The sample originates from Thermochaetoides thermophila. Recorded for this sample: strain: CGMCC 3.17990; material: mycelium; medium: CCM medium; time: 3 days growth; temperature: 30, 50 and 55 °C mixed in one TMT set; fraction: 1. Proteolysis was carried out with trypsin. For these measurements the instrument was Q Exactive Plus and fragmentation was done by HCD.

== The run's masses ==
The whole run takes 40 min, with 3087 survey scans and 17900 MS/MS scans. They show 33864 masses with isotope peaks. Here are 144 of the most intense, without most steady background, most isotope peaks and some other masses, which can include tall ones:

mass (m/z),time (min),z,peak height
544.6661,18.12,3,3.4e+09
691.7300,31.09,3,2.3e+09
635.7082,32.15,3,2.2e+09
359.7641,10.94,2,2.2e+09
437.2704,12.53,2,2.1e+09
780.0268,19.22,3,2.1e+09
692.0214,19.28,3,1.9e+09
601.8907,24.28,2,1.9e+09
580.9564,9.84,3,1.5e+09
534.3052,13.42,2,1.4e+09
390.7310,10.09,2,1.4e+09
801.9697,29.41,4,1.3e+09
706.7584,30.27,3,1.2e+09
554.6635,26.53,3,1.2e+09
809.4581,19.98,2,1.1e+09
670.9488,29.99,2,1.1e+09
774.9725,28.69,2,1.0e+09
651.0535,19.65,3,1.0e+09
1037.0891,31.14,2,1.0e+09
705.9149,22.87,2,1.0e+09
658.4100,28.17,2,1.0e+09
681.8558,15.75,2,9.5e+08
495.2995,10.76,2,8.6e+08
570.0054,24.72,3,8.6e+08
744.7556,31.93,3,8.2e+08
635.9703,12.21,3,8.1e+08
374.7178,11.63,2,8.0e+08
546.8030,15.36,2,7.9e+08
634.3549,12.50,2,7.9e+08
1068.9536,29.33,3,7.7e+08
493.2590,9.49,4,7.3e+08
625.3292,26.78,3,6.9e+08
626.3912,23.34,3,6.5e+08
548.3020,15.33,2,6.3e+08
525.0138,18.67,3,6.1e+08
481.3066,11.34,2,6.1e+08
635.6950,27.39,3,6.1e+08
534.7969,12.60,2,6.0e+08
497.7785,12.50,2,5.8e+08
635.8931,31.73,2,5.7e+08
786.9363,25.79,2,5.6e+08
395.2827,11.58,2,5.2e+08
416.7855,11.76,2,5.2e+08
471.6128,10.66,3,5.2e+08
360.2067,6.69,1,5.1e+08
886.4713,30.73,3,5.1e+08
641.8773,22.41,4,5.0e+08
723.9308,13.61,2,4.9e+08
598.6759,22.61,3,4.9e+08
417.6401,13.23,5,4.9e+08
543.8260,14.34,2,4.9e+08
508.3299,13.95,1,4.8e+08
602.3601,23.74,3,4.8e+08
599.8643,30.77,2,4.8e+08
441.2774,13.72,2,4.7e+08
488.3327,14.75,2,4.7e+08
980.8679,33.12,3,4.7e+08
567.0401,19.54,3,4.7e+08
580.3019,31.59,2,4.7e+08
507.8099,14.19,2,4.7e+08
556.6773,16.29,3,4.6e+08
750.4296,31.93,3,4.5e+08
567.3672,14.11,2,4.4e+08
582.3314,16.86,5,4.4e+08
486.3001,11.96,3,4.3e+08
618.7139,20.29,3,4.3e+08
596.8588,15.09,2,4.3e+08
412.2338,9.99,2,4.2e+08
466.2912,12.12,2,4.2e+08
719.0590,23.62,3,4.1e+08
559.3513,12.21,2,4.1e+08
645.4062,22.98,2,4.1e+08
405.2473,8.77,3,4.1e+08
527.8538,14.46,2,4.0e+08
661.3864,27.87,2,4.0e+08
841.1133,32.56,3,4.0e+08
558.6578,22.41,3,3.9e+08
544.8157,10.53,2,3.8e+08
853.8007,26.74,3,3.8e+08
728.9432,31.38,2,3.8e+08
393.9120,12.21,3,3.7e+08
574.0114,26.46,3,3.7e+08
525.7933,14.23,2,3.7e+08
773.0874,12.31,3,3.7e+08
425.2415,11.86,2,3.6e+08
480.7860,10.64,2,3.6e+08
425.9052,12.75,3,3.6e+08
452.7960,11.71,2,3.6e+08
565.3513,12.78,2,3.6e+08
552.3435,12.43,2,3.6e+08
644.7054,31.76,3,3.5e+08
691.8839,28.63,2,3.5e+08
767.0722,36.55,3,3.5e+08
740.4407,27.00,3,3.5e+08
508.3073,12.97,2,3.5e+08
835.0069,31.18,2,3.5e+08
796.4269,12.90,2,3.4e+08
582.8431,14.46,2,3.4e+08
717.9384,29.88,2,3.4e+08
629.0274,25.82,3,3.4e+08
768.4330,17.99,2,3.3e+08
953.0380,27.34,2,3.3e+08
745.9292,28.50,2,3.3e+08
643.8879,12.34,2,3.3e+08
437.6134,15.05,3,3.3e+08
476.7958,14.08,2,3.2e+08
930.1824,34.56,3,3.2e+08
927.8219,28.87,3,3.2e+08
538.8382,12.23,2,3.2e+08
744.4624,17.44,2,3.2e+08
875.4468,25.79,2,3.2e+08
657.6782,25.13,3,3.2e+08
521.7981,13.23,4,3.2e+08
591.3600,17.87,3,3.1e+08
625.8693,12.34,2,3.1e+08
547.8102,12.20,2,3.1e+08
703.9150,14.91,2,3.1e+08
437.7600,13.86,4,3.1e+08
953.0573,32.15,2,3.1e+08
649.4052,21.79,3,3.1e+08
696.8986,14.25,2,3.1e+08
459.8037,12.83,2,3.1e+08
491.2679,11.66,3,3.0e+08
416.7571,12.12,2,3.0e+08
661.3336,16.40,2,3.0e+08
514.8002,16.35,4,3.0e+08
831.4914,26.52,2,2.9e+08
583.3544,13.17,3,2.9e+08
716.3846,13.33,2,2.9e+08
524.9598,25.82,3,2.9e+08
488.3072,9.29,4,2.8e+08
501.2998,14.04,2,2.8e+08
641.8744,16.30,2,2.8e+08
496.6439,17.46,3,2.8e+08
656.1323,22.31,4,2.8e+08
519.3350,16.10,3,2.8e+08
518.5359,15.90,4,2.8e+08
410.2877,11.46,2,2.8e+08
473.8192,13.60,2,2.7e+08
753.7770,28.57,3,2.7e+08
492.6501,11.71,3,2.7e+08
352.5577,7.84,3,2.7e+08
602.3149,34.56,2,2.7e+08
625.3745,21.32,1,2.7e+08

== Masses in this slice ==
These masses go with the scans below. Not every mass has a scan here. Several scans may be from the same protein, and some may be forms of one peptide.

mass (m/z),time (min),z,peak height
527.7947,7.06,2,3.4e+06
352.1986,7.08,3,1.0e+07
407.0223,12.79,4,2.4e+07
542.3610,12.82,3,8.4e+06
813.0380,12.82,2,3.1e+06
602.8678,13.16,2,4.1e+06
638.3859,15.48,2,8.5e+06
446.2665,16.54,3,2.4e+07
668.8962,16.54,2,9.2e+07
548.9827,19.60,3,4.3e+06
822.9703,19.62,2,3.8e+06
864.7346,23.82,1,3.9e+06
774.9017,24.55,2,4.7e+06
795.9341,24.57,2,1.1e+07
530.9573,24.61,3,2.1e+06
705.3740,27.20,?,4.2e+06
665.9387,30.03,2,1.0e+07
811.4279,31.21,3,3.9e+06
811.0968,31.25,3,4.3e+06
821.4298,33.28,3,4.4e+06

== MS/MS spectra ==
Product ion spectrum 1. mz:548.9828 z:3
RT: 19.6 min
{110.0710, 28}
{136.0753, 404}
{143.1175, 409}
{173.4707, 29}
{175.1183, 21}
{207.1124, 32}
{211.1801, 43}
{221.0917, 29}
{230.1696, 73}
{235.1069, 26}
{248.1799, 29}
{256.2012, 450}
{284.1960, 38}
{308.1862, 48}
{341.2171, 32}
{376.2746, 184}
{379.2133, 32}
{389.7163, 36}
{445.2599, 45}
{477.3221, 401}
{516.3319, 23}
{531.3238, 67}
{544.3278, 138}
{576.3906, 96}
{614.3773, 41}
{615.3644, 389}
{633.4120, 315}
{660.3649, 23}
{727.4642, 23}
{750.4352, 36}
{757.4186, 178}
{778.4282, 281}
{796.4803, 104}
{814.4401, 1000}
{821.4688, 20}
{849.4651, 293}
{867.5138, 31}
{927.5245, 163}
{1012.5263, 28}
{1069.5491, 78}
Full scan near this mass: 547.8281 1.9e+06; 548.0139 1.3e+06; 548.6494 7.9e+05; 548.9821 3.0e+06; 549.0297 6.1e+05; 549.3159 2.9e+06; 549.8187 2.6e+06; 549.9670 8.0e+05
Fragment ions:
y1 376.2746
y2 477.3221
y3 576.3906
y4 633.4120
y5 796.4803
y6 867.5138
b2 445.2599
b3 544.3278
b4 615.3644
b5 778.4282
b6 849.4651
b7 1012.5263
b8 1069.5491
a3 516.3319
a5 750.4352
a6 821.4688
int. AY-28 207.1124
int. YG 221.0917
int. AY 235.1069
imm. Y 136.0753
cleaved tag 230.1696
Top candidate: (tmt)-TNVAYAYGVTK(tmt), 0.99
Source protein: Amidohydrolase-related domain-containing protein (CTHT_0019320, G0S318, Chaetomium thermophilum)

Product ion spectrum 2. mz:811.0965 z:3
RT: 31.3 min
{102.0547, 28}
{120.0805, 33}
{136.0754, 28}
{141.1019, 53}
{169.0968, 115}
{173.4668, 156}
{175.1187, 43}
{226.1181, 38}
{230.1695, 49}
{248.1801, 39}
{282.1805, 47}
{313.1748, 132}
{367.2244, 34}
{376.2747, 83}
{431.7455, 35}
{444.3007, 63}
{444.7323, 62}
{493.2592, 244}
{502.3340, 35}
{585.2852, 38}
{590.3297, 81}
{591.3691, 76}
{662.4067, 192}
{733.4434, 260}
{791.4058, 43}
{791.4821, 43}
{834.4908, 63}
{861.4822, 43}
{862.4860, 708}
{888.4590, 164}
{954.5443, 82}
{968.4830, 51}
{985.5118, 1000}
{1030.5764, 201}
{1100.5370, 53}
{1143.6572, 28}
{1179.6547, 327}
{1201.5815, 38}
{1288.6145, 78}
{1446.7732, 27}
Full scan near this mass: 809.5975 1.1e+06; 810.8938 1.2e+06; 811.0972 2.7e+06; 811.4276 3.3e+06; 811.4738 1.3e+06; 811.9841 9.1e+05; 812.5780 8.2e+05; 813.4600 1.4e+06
Fragment ions:
y1 175.1187
y4 502.3340
y6 791.4058
y7 888.4590
y7^2 444.7323
y8 985.5118
y8^2 493.2592
y9 1100.5370
y10 1201.5815
y11 1288.6145
b2 444.3007
b3 591.3691
b4 662.4067
b5 733.4434
b6 862.4860
b8 1030.5764
b9 1143.6572
b12 1446.7732
y8-17 968.4830
a6 834.4908
int. PA-28 141.1019
int. PA 169.0968
int. PAL 282.1805
int. PALSTD 585.2852
imm. E 102.0547
imm. F 120.0805
cleaved tag 230.1695
Top candidate: (tmt)-TIFAAEPALSTDPPC(cam)ELLTR, 0.99
Source protein: ARID domain-containing protein (CTHT_0020070, G0S385, Chaetomium thermophilum)

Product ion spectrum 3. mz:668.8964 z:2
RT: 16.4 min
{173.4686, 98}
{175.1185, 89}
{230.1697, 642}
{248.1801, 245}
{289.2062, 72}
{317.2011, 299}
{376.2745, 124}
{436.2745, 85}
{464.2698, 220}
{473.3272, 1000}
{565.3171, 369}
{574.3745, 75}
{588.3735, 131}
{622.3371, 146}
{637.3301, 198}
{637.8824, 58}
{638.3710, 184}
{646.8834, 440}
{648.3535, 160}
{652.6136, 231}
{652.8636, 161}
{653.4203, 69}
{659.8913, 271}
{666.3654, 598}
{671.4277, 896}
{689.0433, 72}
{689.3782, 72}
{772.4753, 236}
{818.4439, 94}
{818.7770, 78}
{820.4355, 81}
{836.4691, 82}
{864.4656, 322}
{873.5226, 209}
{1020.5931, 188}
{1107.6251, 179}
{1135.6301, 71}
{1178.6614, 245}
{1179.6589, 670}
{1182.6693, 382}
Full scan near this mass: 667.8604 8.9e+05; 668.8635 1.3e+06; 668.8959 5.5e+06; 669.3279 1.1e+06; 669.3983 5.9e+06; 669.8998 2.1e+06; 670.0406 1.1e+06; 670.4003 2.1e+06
Fragment ions:
y1 376.2745
y2 473.3272
y3 574.3745
y4 671.4277
y5 772.4753
y6 873.5226
y7 1020.5931
b1 317.2011
b2 464.2698
b3 565.3171
b4 666.3654
b6 864.4656
y4-18 653.4203
b4-18 648.3535
a1 289.2062
a2 436.2745
a4 638.3710
a6 836.4691
parent-18^2 659.8913
cleaved tag 230.1697
Top candidate: (tmt)-SFTTPTPK(tmt), 0.99
Source protein: S-formylglutathione hydrolase (CTHT_0070110, G0SHI2, Chaetomium thermophilum)

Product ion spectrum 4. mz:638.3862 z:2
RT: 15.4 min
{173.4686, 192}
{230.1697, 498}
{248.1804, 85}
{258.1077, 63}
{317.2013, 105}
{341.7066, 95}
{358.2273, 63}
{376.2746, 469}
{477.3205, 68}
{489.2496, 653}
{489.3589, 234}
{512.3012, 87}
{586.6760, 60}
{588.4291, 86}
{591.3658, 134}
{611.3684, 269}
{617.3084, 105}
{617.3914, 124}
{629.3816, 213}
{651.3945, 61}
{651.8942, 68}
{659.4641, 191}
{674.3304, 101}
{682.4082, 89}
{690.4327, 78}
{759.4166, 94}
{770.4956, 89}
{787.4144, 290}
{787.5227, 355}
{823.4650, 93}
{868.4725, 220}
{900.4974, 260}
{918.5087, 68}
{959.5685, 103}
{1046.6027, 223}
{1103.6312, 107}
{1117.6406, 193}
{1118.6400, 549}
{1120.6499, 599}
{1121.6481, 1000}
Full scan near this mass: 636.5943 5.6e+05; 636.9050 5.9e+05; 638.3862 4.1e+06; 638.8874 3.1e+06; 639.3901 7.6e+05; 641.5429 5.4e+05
Fragment ions:
y1 376.2746
y2 489.3589
y4 659.4641
y5 787.5227
y7 959.5685
b1 317.2013
b3 489.2496
b4 617.3084
b5 674.3304
b6 787.4144
b7 900.4974
y5-17 770.4956
a6 759.4166
parent-18^2 629.3816
cleaved tag 230.1697
Top candidate: (tmt)-SGDQGLIK(tmt), 0.99
Source protein: Nucleolar protein 16 (CTHT_0029200, G0S832, Chaetomium thermophilum)

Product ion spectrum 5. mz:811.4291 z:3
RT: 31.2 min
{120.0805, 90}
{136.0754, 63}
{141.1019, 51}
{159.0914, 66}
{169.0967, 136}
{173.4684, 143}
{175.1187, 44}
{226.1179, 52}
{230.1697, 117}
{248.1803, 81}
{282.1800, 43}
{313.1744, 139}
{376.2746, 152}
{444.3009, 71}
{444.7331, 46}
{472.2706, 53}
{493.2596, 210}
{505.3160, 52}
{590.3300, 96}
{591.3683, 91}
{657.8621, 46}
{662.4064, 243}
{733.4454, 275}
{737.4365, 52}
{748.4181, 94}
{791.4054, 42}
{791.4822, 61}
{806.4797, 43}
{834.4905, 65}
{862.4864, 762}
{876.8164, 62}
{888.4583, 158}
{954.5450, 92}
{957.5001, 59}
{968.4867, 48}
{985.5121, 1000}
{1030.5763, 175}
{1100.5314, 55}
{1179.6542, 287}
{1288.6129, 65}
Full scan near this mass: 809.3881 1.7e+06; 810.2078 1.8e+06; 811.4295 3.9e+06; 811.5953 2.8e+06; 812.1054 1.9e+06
Fragment ions:
y1 175.1187
y6 791.4054
y7 888.4583
y7^2 444.7331
y8 985.5121
y8^2 493.2596
y9 1100.5314
y11 1288.6129
b2 444.3009
b3 591.3683
b4 662.4064
b5 733.4454
b6 862.4864
b8 1030.5763
y8-17 968.4867
a6 834.4905
int. PA-28 141.1019
int. PA 169.0967
int. PAL 282.1800
imm. F 120.0805
cleaved tag 230.1697
Top candidate: (tmt)-TIFAAEPALSTDPPC(cam)ELLTR via the M+1 peak, 0.99
Source protein: ARID domain-containing protein (CTHT_0020070, G0S385, Chaetomium thermophilum)

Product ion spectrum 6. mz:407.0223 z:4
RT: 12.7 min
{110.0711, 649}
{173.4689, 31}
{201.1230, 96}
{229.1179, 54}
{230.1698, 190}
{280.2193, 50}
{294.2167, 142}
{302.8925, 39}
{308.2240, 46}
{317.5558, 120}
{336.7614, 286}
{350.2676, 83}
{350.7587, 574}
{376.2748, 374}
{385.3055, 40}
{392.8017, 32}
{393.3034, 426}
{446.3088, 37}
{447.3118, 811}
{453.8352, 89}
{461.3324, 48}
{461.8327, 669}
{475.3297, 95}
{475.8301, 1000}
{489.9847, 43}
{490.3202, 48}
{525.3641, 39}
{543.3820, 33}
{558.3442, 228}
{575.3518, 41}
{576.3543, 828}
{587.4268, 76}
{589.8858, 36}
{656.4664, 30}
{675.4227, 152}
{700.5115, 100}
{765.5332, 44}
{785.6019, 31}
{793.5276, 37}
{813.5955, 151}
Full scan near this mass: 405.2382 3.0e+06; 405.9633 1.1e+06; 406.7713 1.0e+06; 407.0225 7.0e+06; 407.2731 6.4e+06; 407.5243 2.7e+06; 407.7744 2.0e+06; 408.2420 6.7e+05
Fragment ions:
y1 376.2748
y2 447.3118
y3 576.3543
y4 675.4227
b1 587.4268
b1^2 294.2167
b2 700.5115
b2^2 350.7587
b3 813.5955
b4^2 475.8301
b4^3 317.5558
b5^2 525.3641
b6^2 589.8858
y3-18 558.3442
a3 785.6019
int. VE-28 201.1230
int. VE 229.1179
imm. H 110.0711
cleaved tag 230.1698
Top candidate: (tmt)-K(tmt)IIHVEAK(tmt), 0.99
Source protein: MAP kinase kinase-like protein (CTHT_0051090, G0SDA6, Chaetomium thermophilum)

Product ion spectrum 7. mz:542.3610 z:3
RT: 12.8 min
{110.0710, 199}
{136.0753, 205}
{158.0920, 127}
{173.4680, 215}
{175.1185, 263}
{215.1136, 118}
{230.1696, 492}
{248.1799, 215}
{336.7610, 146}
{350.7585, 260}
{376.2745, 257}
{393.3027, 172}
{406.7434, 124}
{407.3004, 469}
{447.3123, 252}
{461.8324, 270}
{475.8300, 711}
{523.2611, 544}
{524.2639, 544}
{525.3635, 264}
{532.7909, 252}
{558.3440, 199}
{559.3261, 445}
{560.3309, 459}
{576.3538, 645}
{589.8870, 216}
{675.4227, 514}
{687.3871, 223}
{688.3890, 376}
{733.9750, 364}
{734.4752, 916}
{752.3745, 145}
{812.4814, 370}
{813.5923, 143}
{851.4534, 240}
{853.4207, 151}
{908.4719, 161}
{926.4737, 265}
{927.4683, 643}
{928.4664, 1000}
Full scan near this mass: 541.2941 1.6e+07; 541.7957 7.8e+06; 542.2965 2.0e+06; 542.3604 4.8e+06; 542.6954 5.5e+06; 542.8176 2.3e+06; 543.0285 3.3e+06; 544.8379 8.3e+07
The same neutral mass as scan 6, at another charge and at about the same time. Shared peaks include scan 6's b3, b4^2, b5^2, b6^2, y1, y2, y3 and y4.
Fragment ions:
y1 376.2745
y2 447.3123
y3 576.3538
y4 675.4227
y5 812.4814
y5^2 406.7434
b2^2 350.7585
b3 813.5923
b3^2 407.3004
b4^2 475.8300
b5^2 525.3635
b6^2 589.8870
y3-18 558.3440
y3-17 559.3261
imm. H 110.0710
cleaved tag 230.1696
Top candidate: (tmt)-K(tmt)IIHVEAK(tmt), 0.99
Source protein: MAP kinase kinase-like protein (CTHT_0051090, G0SDA6, Chaetomium thermophilum)

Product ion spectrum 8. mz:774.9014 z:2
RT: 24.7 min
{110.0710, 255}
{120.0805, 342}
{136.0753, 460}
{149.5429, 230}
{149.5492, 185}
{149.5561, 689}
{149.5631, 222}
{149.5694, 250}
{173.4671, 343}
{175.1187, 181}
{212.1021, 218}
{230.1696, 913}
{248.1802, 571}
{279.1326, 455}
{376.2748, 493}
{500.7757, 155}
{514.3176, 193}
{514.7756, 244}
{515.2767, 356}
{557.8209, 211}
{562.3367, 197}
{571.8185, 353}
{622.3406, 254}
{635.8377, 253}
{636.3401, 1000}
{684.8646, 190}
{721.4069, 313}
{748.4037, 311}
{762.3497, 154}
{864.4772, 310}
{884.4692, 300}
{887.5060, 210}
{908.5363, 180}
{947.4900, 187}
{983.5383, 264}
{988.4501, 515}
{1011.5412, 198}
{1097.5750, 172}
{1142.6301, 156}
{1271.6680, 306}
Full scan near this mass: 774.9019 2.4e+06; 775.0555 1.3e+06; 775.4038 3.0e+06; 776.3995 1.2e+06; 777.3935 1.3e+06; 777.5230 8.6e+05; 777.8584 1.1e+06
Fragment ions: no ion series assigned
Top candidate: no peptide assigned

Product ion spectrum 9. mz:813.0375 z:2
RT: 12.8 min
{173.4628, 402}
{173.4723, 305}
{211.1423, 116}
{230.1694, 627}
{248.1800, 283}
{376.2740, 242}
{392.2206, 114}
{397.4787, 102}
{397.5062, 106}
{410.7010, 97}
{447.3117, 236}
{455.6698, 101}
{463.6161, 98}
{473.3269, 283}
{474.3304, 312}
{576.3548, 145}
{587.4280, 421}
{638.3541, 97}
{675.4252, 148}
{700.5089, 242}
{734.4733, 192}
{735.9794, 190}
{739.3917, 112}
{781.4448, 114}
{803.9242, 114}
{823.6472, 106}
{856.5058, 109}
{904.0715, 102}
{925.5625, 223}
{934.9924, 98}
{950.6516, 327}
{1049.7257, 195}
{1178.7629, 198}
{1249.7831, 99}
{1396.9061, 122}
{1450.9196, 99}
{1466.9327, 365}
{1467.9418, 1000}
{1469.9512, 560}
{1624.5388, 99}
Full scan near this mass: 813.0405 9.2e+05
Same neutral mass as scan 6, in a different charge state and at about the same time. Recurring here: that scan's b1, b2, y1, y2, y3 and y4.
Fragment ions:
y1 376.2740
y2 447.3117
y3 576.3548
y4 675.4252
y6 925.5625
b1 587.4280
b2 700.5089
b4 950.6516
b5 1049.7257
b6 1178.7629
cleaved tag 230.1694
Top candidate: (tmt)-K(tmt)IIHVEAK(tmt), 0.99
Source protein: MAP kinase kinase-like protein (CTHT_0051090, G0SDA6, Chaetomium thermophilum)

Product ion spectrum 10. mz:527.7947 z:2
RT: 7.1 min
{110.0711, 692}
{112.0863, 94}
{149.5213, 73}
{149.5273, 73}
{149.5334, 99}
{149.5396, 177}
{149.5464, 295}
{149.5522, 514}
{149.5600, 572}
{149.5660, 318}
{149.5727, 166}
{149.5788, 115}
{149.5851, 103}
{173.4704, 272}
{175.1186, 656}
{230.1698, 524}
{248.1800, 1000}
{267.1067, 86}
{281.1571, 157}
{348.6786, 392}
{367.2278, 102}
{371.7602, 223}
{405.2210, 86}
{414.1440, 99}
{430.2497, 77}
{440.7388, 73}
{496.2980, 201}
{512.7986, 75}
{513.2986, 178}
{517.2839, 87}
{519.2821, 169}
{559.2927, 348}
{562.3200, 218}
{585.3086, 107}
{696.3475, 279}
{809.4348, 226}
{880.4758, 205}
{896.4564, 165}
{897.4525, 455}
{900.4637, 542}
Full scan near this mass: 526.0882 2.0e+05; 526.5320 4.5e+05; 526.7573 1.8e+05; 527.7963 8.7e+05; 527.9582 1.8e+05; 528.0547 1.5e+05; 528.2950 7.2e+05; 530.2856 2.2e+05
Fragment ions: no ion series assigned
Top candidate: unassigned

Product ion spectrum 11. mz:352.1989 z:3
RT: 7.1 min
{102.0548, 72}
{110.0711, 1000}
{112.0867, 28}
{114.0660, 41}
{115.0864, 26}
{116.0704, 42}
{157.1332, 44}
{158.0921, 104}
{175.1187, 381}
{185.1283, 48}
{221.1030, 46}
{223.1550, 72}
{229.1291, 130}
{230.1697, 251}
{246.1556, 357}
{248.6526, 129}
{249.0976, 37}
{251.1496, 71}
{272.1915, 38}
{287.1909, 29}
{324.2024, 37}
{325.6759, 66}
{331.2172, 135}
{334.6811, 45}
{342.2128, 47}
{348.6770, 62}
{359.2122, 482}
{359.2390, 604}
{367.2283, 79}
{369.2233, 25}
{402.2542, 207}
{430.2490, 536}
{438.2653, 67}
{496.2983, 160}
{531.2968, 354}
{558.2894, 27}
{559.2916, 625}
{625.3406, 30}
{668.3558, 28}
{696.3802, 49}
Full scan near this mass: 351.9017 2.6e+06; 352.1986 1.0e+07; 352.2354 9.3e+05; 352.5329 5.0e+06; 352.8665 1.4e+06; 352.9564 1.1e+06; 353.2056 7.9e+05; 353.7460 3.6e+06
Fragment ions:
y1 175.1187
y2 246.1556
y3 359.2390
y4 496.2983
y4^2 248.6526
y5 625.3406
y6 696.3802
b1 359.2122
b2 430.2490
b3 559.2916
b4^2 348.6770
y1-17 158.0921
y2-17 229.1291
y3-17 342.2128
a1 331.2172
a2 402.2542
a3 531.2968
int. LA-28 157.1332
int. LA 185.1283
int. HL-28 223.1550
int. HL 251.1496
imm. E 102.0548
imm. H 110.0711
imm. R-17 112.0867
cleaved tag 230.1697
Top candidate: (tmt)-EAEHLAR, 0.95
Source protein: THO complex subunit 2 (CTHT_0037990, G0S891, Chaetomium thermophilum)

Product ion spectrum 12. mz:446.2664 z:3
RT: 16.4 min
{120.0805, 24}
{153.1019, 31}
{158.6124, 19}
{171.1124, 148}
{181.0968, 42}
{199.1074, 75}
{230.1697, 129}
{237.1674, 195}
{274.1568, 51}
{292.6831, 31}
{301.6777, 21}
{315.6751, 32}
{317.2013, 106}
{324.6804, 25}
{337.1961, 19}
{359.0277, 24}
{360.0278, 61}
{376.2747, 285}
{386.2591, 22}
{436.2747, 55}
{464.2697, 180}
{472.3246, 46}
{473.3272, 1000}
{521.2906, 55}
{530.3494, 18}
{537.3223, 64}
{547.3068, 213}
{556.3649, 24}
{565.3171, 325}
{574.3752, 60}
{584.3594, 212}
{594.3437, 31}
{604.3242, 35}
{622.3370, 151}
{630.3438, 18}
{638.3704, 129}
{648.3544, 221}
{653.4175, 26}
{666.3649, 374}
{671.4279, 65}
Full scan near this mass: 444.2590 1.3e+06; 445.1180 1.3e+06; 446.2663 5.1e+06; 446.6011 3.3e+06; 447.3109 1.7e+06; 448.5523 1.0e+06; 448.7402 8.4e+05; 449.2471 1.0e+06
Same neutral mass as scan 3, at another charge and at about the same time. Recurring here: scan 3's b1, b2, b3, b4, y1, y2, y3 and y4.
Fragment ions:
y1 376.2747
y2 473.3272
y2^2 237.1674
y3 574.3752
y4 671.4279
b1 317.2013
b2 464.2697
b3 565.3171
b4 666.3649
y3-18 556.3649
y4-18 653.4175
b3-18 547.3068
b4-18 648.3544
a2 436.2747
a3 537.3223
a4 638.3704
int. TP-28 171.1124
int. TP-18 181.0968
int. TP 199.1074
imm. F 120.0805
cleaved tag 230.1697
Top candidate: (tmt)-SFTTPTPK(tmt), 0.99
Source protein: S-formylglutathione hydrolase (CTHT_0070110, G0SHI2, Chaetomium thermophilum)

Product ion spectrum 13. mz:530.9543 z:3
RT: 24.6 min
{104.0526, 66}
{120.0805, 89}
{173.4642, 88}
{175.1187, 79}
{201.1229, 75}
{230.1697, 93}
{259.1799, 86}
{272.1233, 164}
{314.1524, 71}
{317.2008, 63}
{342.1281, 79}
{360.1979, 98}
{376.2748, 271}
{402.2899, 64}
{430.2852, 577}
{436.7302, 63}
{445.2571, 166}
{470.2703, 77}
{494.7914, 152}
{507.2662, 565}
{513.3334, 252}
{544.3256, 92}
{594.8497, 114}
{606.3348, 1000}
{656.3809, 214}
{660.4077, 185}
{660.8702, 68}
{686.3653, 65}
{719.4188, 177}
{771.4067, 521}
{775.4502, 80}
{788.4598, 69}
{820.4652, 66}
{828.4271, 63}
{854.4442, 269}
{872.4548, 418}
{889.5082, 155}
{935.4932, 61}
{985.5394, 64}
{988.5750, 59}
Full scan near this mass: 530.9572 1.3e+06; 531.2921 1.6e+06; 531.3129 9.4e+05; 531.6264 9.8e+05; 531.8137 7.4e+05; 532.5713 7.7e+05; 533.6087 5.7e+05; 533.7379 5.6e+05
Fragment ions:
y1 175.1187
y3 360.1979
y4 507.2662
y5 606.3348
y6 719.4188
y7 820.4652
y8 935.4932
b1 317.2008
b2 430.2852
b4 656.3809
b5 771.4067
b6 872.4548
b7 985.5394
b6-18 854.4442
a2 402.2899
int. PED 342.1281
imm. F 120.0805
cleaved tag 230.1697
Top candidate: (tmt)-SLPEDTIVFNAR, 0.90
Source protein: Amidohydrolase-related domain-containing protein (CTHT_0019320, G0S318, Chaetomium thermophilum)

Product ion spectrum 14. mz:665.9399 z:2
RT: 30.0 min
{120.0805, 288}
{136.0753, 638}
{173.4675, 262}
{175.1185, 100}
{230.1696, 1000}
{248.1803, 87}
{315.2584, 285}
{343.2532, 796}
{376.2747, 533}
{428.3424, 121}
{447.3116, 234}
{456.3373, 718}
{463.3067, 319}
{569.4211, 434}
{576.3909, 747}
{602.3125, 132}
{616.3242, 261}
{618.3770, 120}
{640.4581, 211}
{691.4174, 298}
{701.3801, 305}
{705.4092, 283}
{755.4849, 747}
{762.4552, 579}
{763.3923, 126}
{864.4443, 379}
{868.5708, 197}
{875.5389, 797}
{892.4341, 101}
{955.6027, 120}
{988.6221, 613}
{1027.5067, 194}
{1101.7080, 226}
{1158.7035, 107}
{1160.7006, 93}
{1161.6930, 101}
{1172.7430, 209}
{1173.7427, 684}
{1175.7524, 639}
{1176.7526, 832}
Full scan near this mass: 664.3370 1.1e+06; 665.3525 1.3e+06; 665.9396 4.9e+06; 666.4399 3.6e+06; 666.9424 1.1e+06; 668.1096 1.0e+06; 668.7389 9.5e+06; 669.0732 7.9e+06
Fragment ions:
y1 376.2747
y2 463.3067
y3 576.3909
y4 691.4174
y5 762.4552
y6 875.5389
y7 988.6221
b1 343.2532
b2 456.3373
b3 569.4211
b4 640.4581
b5 755.4849
b6 868.5708
b7 955.6027
a1 315.2584
a2 428.3424
cleaved tag 230.1696
Top candidate: (tmt)-LILADLSK(tmt), 0.99
Source protein: THO complex subunit 2 (CTHT_0037990, G0S891, Chaetomium thermophilum)
Likely interfering peptide: (tmt)-GEWVYYYVSGNAK(tmt) [z=3] - y2 447.3116, b3 602.3125, y4 618.3770, b4 701.3801, y5 705.4092, b5 864.4443, b6 1027.5067

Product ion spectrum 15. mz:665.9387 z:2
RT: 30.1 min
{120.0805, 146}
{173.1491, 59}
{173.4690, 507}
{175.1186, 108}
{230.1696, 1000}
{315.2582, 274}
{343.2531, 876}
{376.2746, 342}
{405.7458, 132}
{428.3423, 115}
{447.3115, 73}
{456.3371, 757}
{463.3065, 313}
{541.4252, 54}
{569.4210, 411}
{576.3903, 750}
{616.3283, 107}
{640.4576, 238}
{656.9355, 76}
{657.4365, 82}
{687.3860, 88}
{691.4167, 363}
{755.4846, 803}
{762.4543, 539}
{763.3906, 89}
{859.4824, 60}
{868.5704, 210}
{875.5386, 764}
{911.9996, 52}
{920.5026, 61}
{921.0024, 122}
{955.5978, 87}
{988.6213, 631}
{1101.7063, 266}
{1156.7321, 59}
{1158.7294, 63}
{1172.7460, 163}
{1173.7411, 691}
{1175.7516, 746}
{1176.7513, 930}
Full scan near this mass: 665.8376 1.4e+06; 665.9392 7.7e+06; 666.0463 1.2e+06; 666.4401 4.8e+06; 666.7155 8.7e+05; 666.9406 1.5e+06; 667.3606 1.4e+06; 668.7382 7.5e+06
Same precursor as scan 14 and at about the same time. Shared peaks include that scan's b7, y1, y2, y3, y4, y5, y6 and y7.
Fragment ions:
y1 376.2746
y2 463.3065
y3 576.3903
y4 691.4167
y5 762.4543
y6 875.5386
y7 988.6213
b1 343.2531
b2 456.3371
b3 569.4210
b4 640.4576
b5 755.4846
b6 868.5704
b7 955.5978
a1 315.2582
a2 428.3423
a3 541.4252
parent-18^2 656.9355
cleaved tag 230.1696
parent-18^2 iso1 657.4365
Top candidate: (tmt)-LILADLSK(tmt), 0.99
Source protein: THO complex subunit 2 (CTHT_0037990, G0S891, Chaetomium thermophilum)

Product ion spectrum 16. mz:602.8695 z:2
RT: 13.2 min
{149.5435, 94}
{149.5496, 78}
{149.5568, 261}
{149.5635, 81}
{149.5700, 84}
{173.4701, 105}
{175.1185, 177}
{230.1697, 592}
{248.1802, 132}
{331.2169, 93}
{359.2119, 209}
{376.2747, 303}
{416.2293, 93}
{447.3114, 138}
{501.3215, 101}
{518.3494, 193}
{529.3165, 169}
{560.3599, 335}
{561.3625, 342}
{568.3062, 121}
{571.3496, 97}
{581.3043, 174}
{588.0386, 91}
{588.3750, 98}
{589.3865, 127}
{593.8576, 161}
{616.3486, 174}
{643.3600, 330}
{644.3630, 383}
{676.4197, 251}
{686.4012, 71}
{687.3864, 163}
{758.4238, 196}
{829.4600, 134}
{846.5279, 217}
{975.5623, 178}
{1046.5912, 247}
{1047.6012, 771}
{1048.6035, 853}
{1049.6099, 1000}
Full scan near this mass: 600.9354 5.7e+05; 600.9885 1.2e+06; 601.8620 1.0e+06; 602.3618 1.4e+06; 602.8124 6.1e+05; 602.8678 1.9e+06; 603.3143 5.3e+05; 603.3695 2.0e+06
Fragment ions:
y1 376.2747
y2 447.3114
y3 518.3494
y4 589.3865
y5 676.4197
y7 846.5279
b1 359.2119
b2 416.2293
b3 529.3165
b4 616.3486
b5 687.3864
b6 758.4238
b7 829.4600
a1 331.2169
a3 501.3215
parent-18^2 593.8576
cleaved tag 230.1697
Top candidate: (tmt)-EGLSAAAK(tmt), 0.99
Source protein: General negative regulator of transcription subunit (CTHT_0046170, G0S9K1, Chaetomium thermophilum)

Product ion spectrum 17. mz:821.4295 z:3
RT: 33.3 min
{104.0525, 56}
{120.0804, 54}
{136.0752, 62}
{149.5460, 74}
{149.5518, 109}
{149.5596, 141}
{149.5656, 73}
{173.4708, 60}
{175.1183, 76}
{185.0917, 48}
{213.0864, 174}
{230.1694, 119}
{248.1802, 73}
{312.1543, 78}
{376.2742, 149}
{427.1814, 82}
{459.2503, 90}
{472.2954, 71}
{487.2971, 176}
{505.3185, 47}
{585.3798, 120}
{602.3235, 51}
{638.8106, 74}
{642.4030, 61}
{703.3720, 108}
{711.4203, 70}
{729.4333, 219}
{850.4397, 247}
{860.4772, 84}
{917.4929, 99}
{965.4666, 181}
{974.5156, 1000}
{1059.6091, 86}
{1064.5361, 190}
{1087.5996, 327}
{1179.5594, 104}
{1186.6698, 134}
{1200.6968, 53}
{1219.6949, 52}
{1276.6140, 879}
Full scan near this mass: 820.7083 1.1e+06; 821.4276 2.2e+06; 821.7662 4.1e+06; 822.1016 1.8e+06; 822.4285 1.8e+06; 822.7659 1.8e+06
Fragment ions:
y1 175.1183
y4 487.2971
y5 602.3235
y6 703.3720
y7 850.4397
y8 965.4666
y9 1064.5361
y10 1179.5594
y11 1276.6140
y11^2 638.8106
b2 472.2954
b3 585.3798
b4 642.4030
b5 729.4333
b6 860.4772
b7 917.4929
b8 974.5156
b9 1087.5996
b10 1186.6698
b5-18 711.4203
a9 1059.6091
int. PD-28 185.0917
int. PD 213.0864
int. VPD 312.1543
int. PDVD 427.1814
imm. M 104.0525
imm. F 120.0804
cleaved tag 230.1694
Top candidate: (tmt)-ELIGSMGGIVPDVDFTDAQLR, 0.99
Source protein: THO complex subunit 2 (CTHT_0037990, G0S891, Chaetomium thermophilum)

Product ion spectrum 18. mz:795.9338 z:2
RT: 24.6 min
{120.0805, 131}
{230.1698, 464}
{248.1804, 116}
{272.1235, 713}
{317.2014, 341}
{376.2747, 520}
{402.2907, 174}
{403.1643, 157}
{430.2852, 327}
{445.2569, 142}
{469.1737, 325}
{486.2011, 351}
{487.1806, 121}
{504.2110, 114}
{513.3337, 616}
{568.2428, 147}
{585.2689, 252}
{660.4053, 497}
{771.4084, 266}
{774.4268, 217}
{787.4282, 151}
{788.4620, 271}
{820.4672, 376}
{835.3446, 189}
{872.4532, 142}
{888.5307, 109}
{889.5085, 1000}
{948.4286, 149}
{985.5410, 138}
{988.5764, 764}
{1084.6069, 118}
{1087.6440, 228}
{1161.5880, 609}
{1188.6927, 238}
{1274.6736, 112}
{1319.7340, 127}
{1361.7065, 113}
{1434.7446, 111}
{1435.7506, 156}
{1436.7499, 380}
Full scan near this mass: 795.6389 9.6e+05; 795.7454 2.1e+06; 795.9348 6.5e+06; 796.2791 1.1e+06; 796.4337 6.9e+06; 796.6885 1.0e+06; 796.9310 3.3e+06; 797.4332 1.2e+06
Same neutral mass as scan 13, at another charge and at about the same time. The peaks in common include scan 13's b1, b2, b5, b6, b7 and y7.
Fragment ions:
y7 820.4672
y10 1161.5880
y11 1274.6736
b1 317.2014
b2 430.2852
b5 771.4084
b6 872.4532
b7 985.5410
b8 1084.6069
a2 402.2907
parent-17^2 787.4282
imm. F 120.0805
cleaved tag 230.1698
Top candidate: (tmt)-SLPEDTIVFNAR, 0.99
Source protein: Amidohydrolase-related domain-containing protein (CTHT_0019320, G0S318, Chaetomium thermophilum)

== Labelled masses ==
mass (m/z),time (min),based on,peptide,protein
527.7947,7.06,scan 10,unknown,-
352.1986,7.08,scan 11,(tmt)-EAEHLAR,THO complex subunit 2 (G0S891)
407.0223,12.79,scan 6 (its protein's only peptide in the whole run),(tmt)-K(tmt)IIHVEAK(tmt),MAP kinase kinase-like protein (G0SDA6) (rests on one peptide)
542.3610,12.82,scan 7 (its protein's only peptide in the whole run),(tmt)-K(tmt)IIHVEAK(tmt),MAP kinase kinase-like protein (G0SDA6) (rests on one peptide)
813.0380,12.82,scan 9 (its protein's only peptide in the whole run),(tmt)-K(tmt)IIHVEAK(tmt),MAP kinase kinase-like protein (G0SDA6) (rests on one peptide)
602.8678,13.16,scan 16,(tmt)-EGLSAAAK(tmt),General negative regulator of transcription subunit (G0S9K1)
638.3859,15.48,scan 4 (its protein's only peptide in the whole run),(tmt)-SGDQGLIK(tmt),Nucleolar protein 16 (G0S832) (rests on one peptide)
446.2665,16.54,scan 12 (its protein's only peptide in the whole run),(tmt)-SFTTPTPK(tmt),S-formylglutathione hydrolase (G0SHI2) (rests on one peptide)
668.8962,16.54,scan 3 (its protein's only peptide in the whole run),(tmt)-SFTTPTPK(tmt),S-formylglutathione hydrolase (G0SHI2) (rests on one peptide)
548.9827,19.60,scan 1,(tmt)-TNVAYAYGVTK(tmt),Amidohydrolase-related domain-containing protein (G0S318)
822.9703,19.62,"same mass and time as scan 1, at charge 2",(tmt)-TNVAYAYGVTK(tmt),Amidohydrolase-related domain-containing protein (G0S318)
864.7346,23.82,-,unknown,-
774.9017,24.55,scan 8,unknown,-
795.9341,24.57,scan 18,(tmt)-SLPEDTIVFNAR,Amidohydrolase-related domain-containing protein (G0S318)
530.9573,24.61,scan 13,(tmt)-SLPEDTIVFNAR,Amidohydrolase-related domain-containing protein (G0S318)
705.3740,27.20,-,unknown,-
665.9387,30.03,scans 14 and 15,(tmt)-LILADLSK(tmt),THO complex subunit 2 (G0S891)
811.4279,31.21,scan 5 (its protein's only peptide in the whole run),(tmt)-TIFAAEPALSTDPPC(cam)ELLTR via the M+1 peak,ARID domain-containing protein (G0S385) (rests on one peptide)
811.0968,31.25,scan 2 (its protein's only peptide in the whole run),(tmt)-TIFAAEPALSTDPPC(cam)ELLTR,ARID domain-containing protein (G0S385) (rests on one peptide)
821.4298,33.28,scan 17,(tmt)-ELIGSMGGIVPDVDFTDAQLR,THO complex subunit 2 (G0S891)

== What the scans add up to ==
- Scans 1, 13 and 18: 2 peptides of Amidohydrolase-related domain-containing protein (CTHT_0019320, G0S318, Chaetomium thermophilum). These scans cover residues 171-182 and 693-703 of its 984 residues.
- Scans 11, 14, 15 and 17: 3 peptides of THO complex subunit 2 (CTHT_0037990, G0S891, Chaetomium thermophilum). These scans cover residues 985-1005, 1379-1385 and 1389-1396 of its 2651 residues.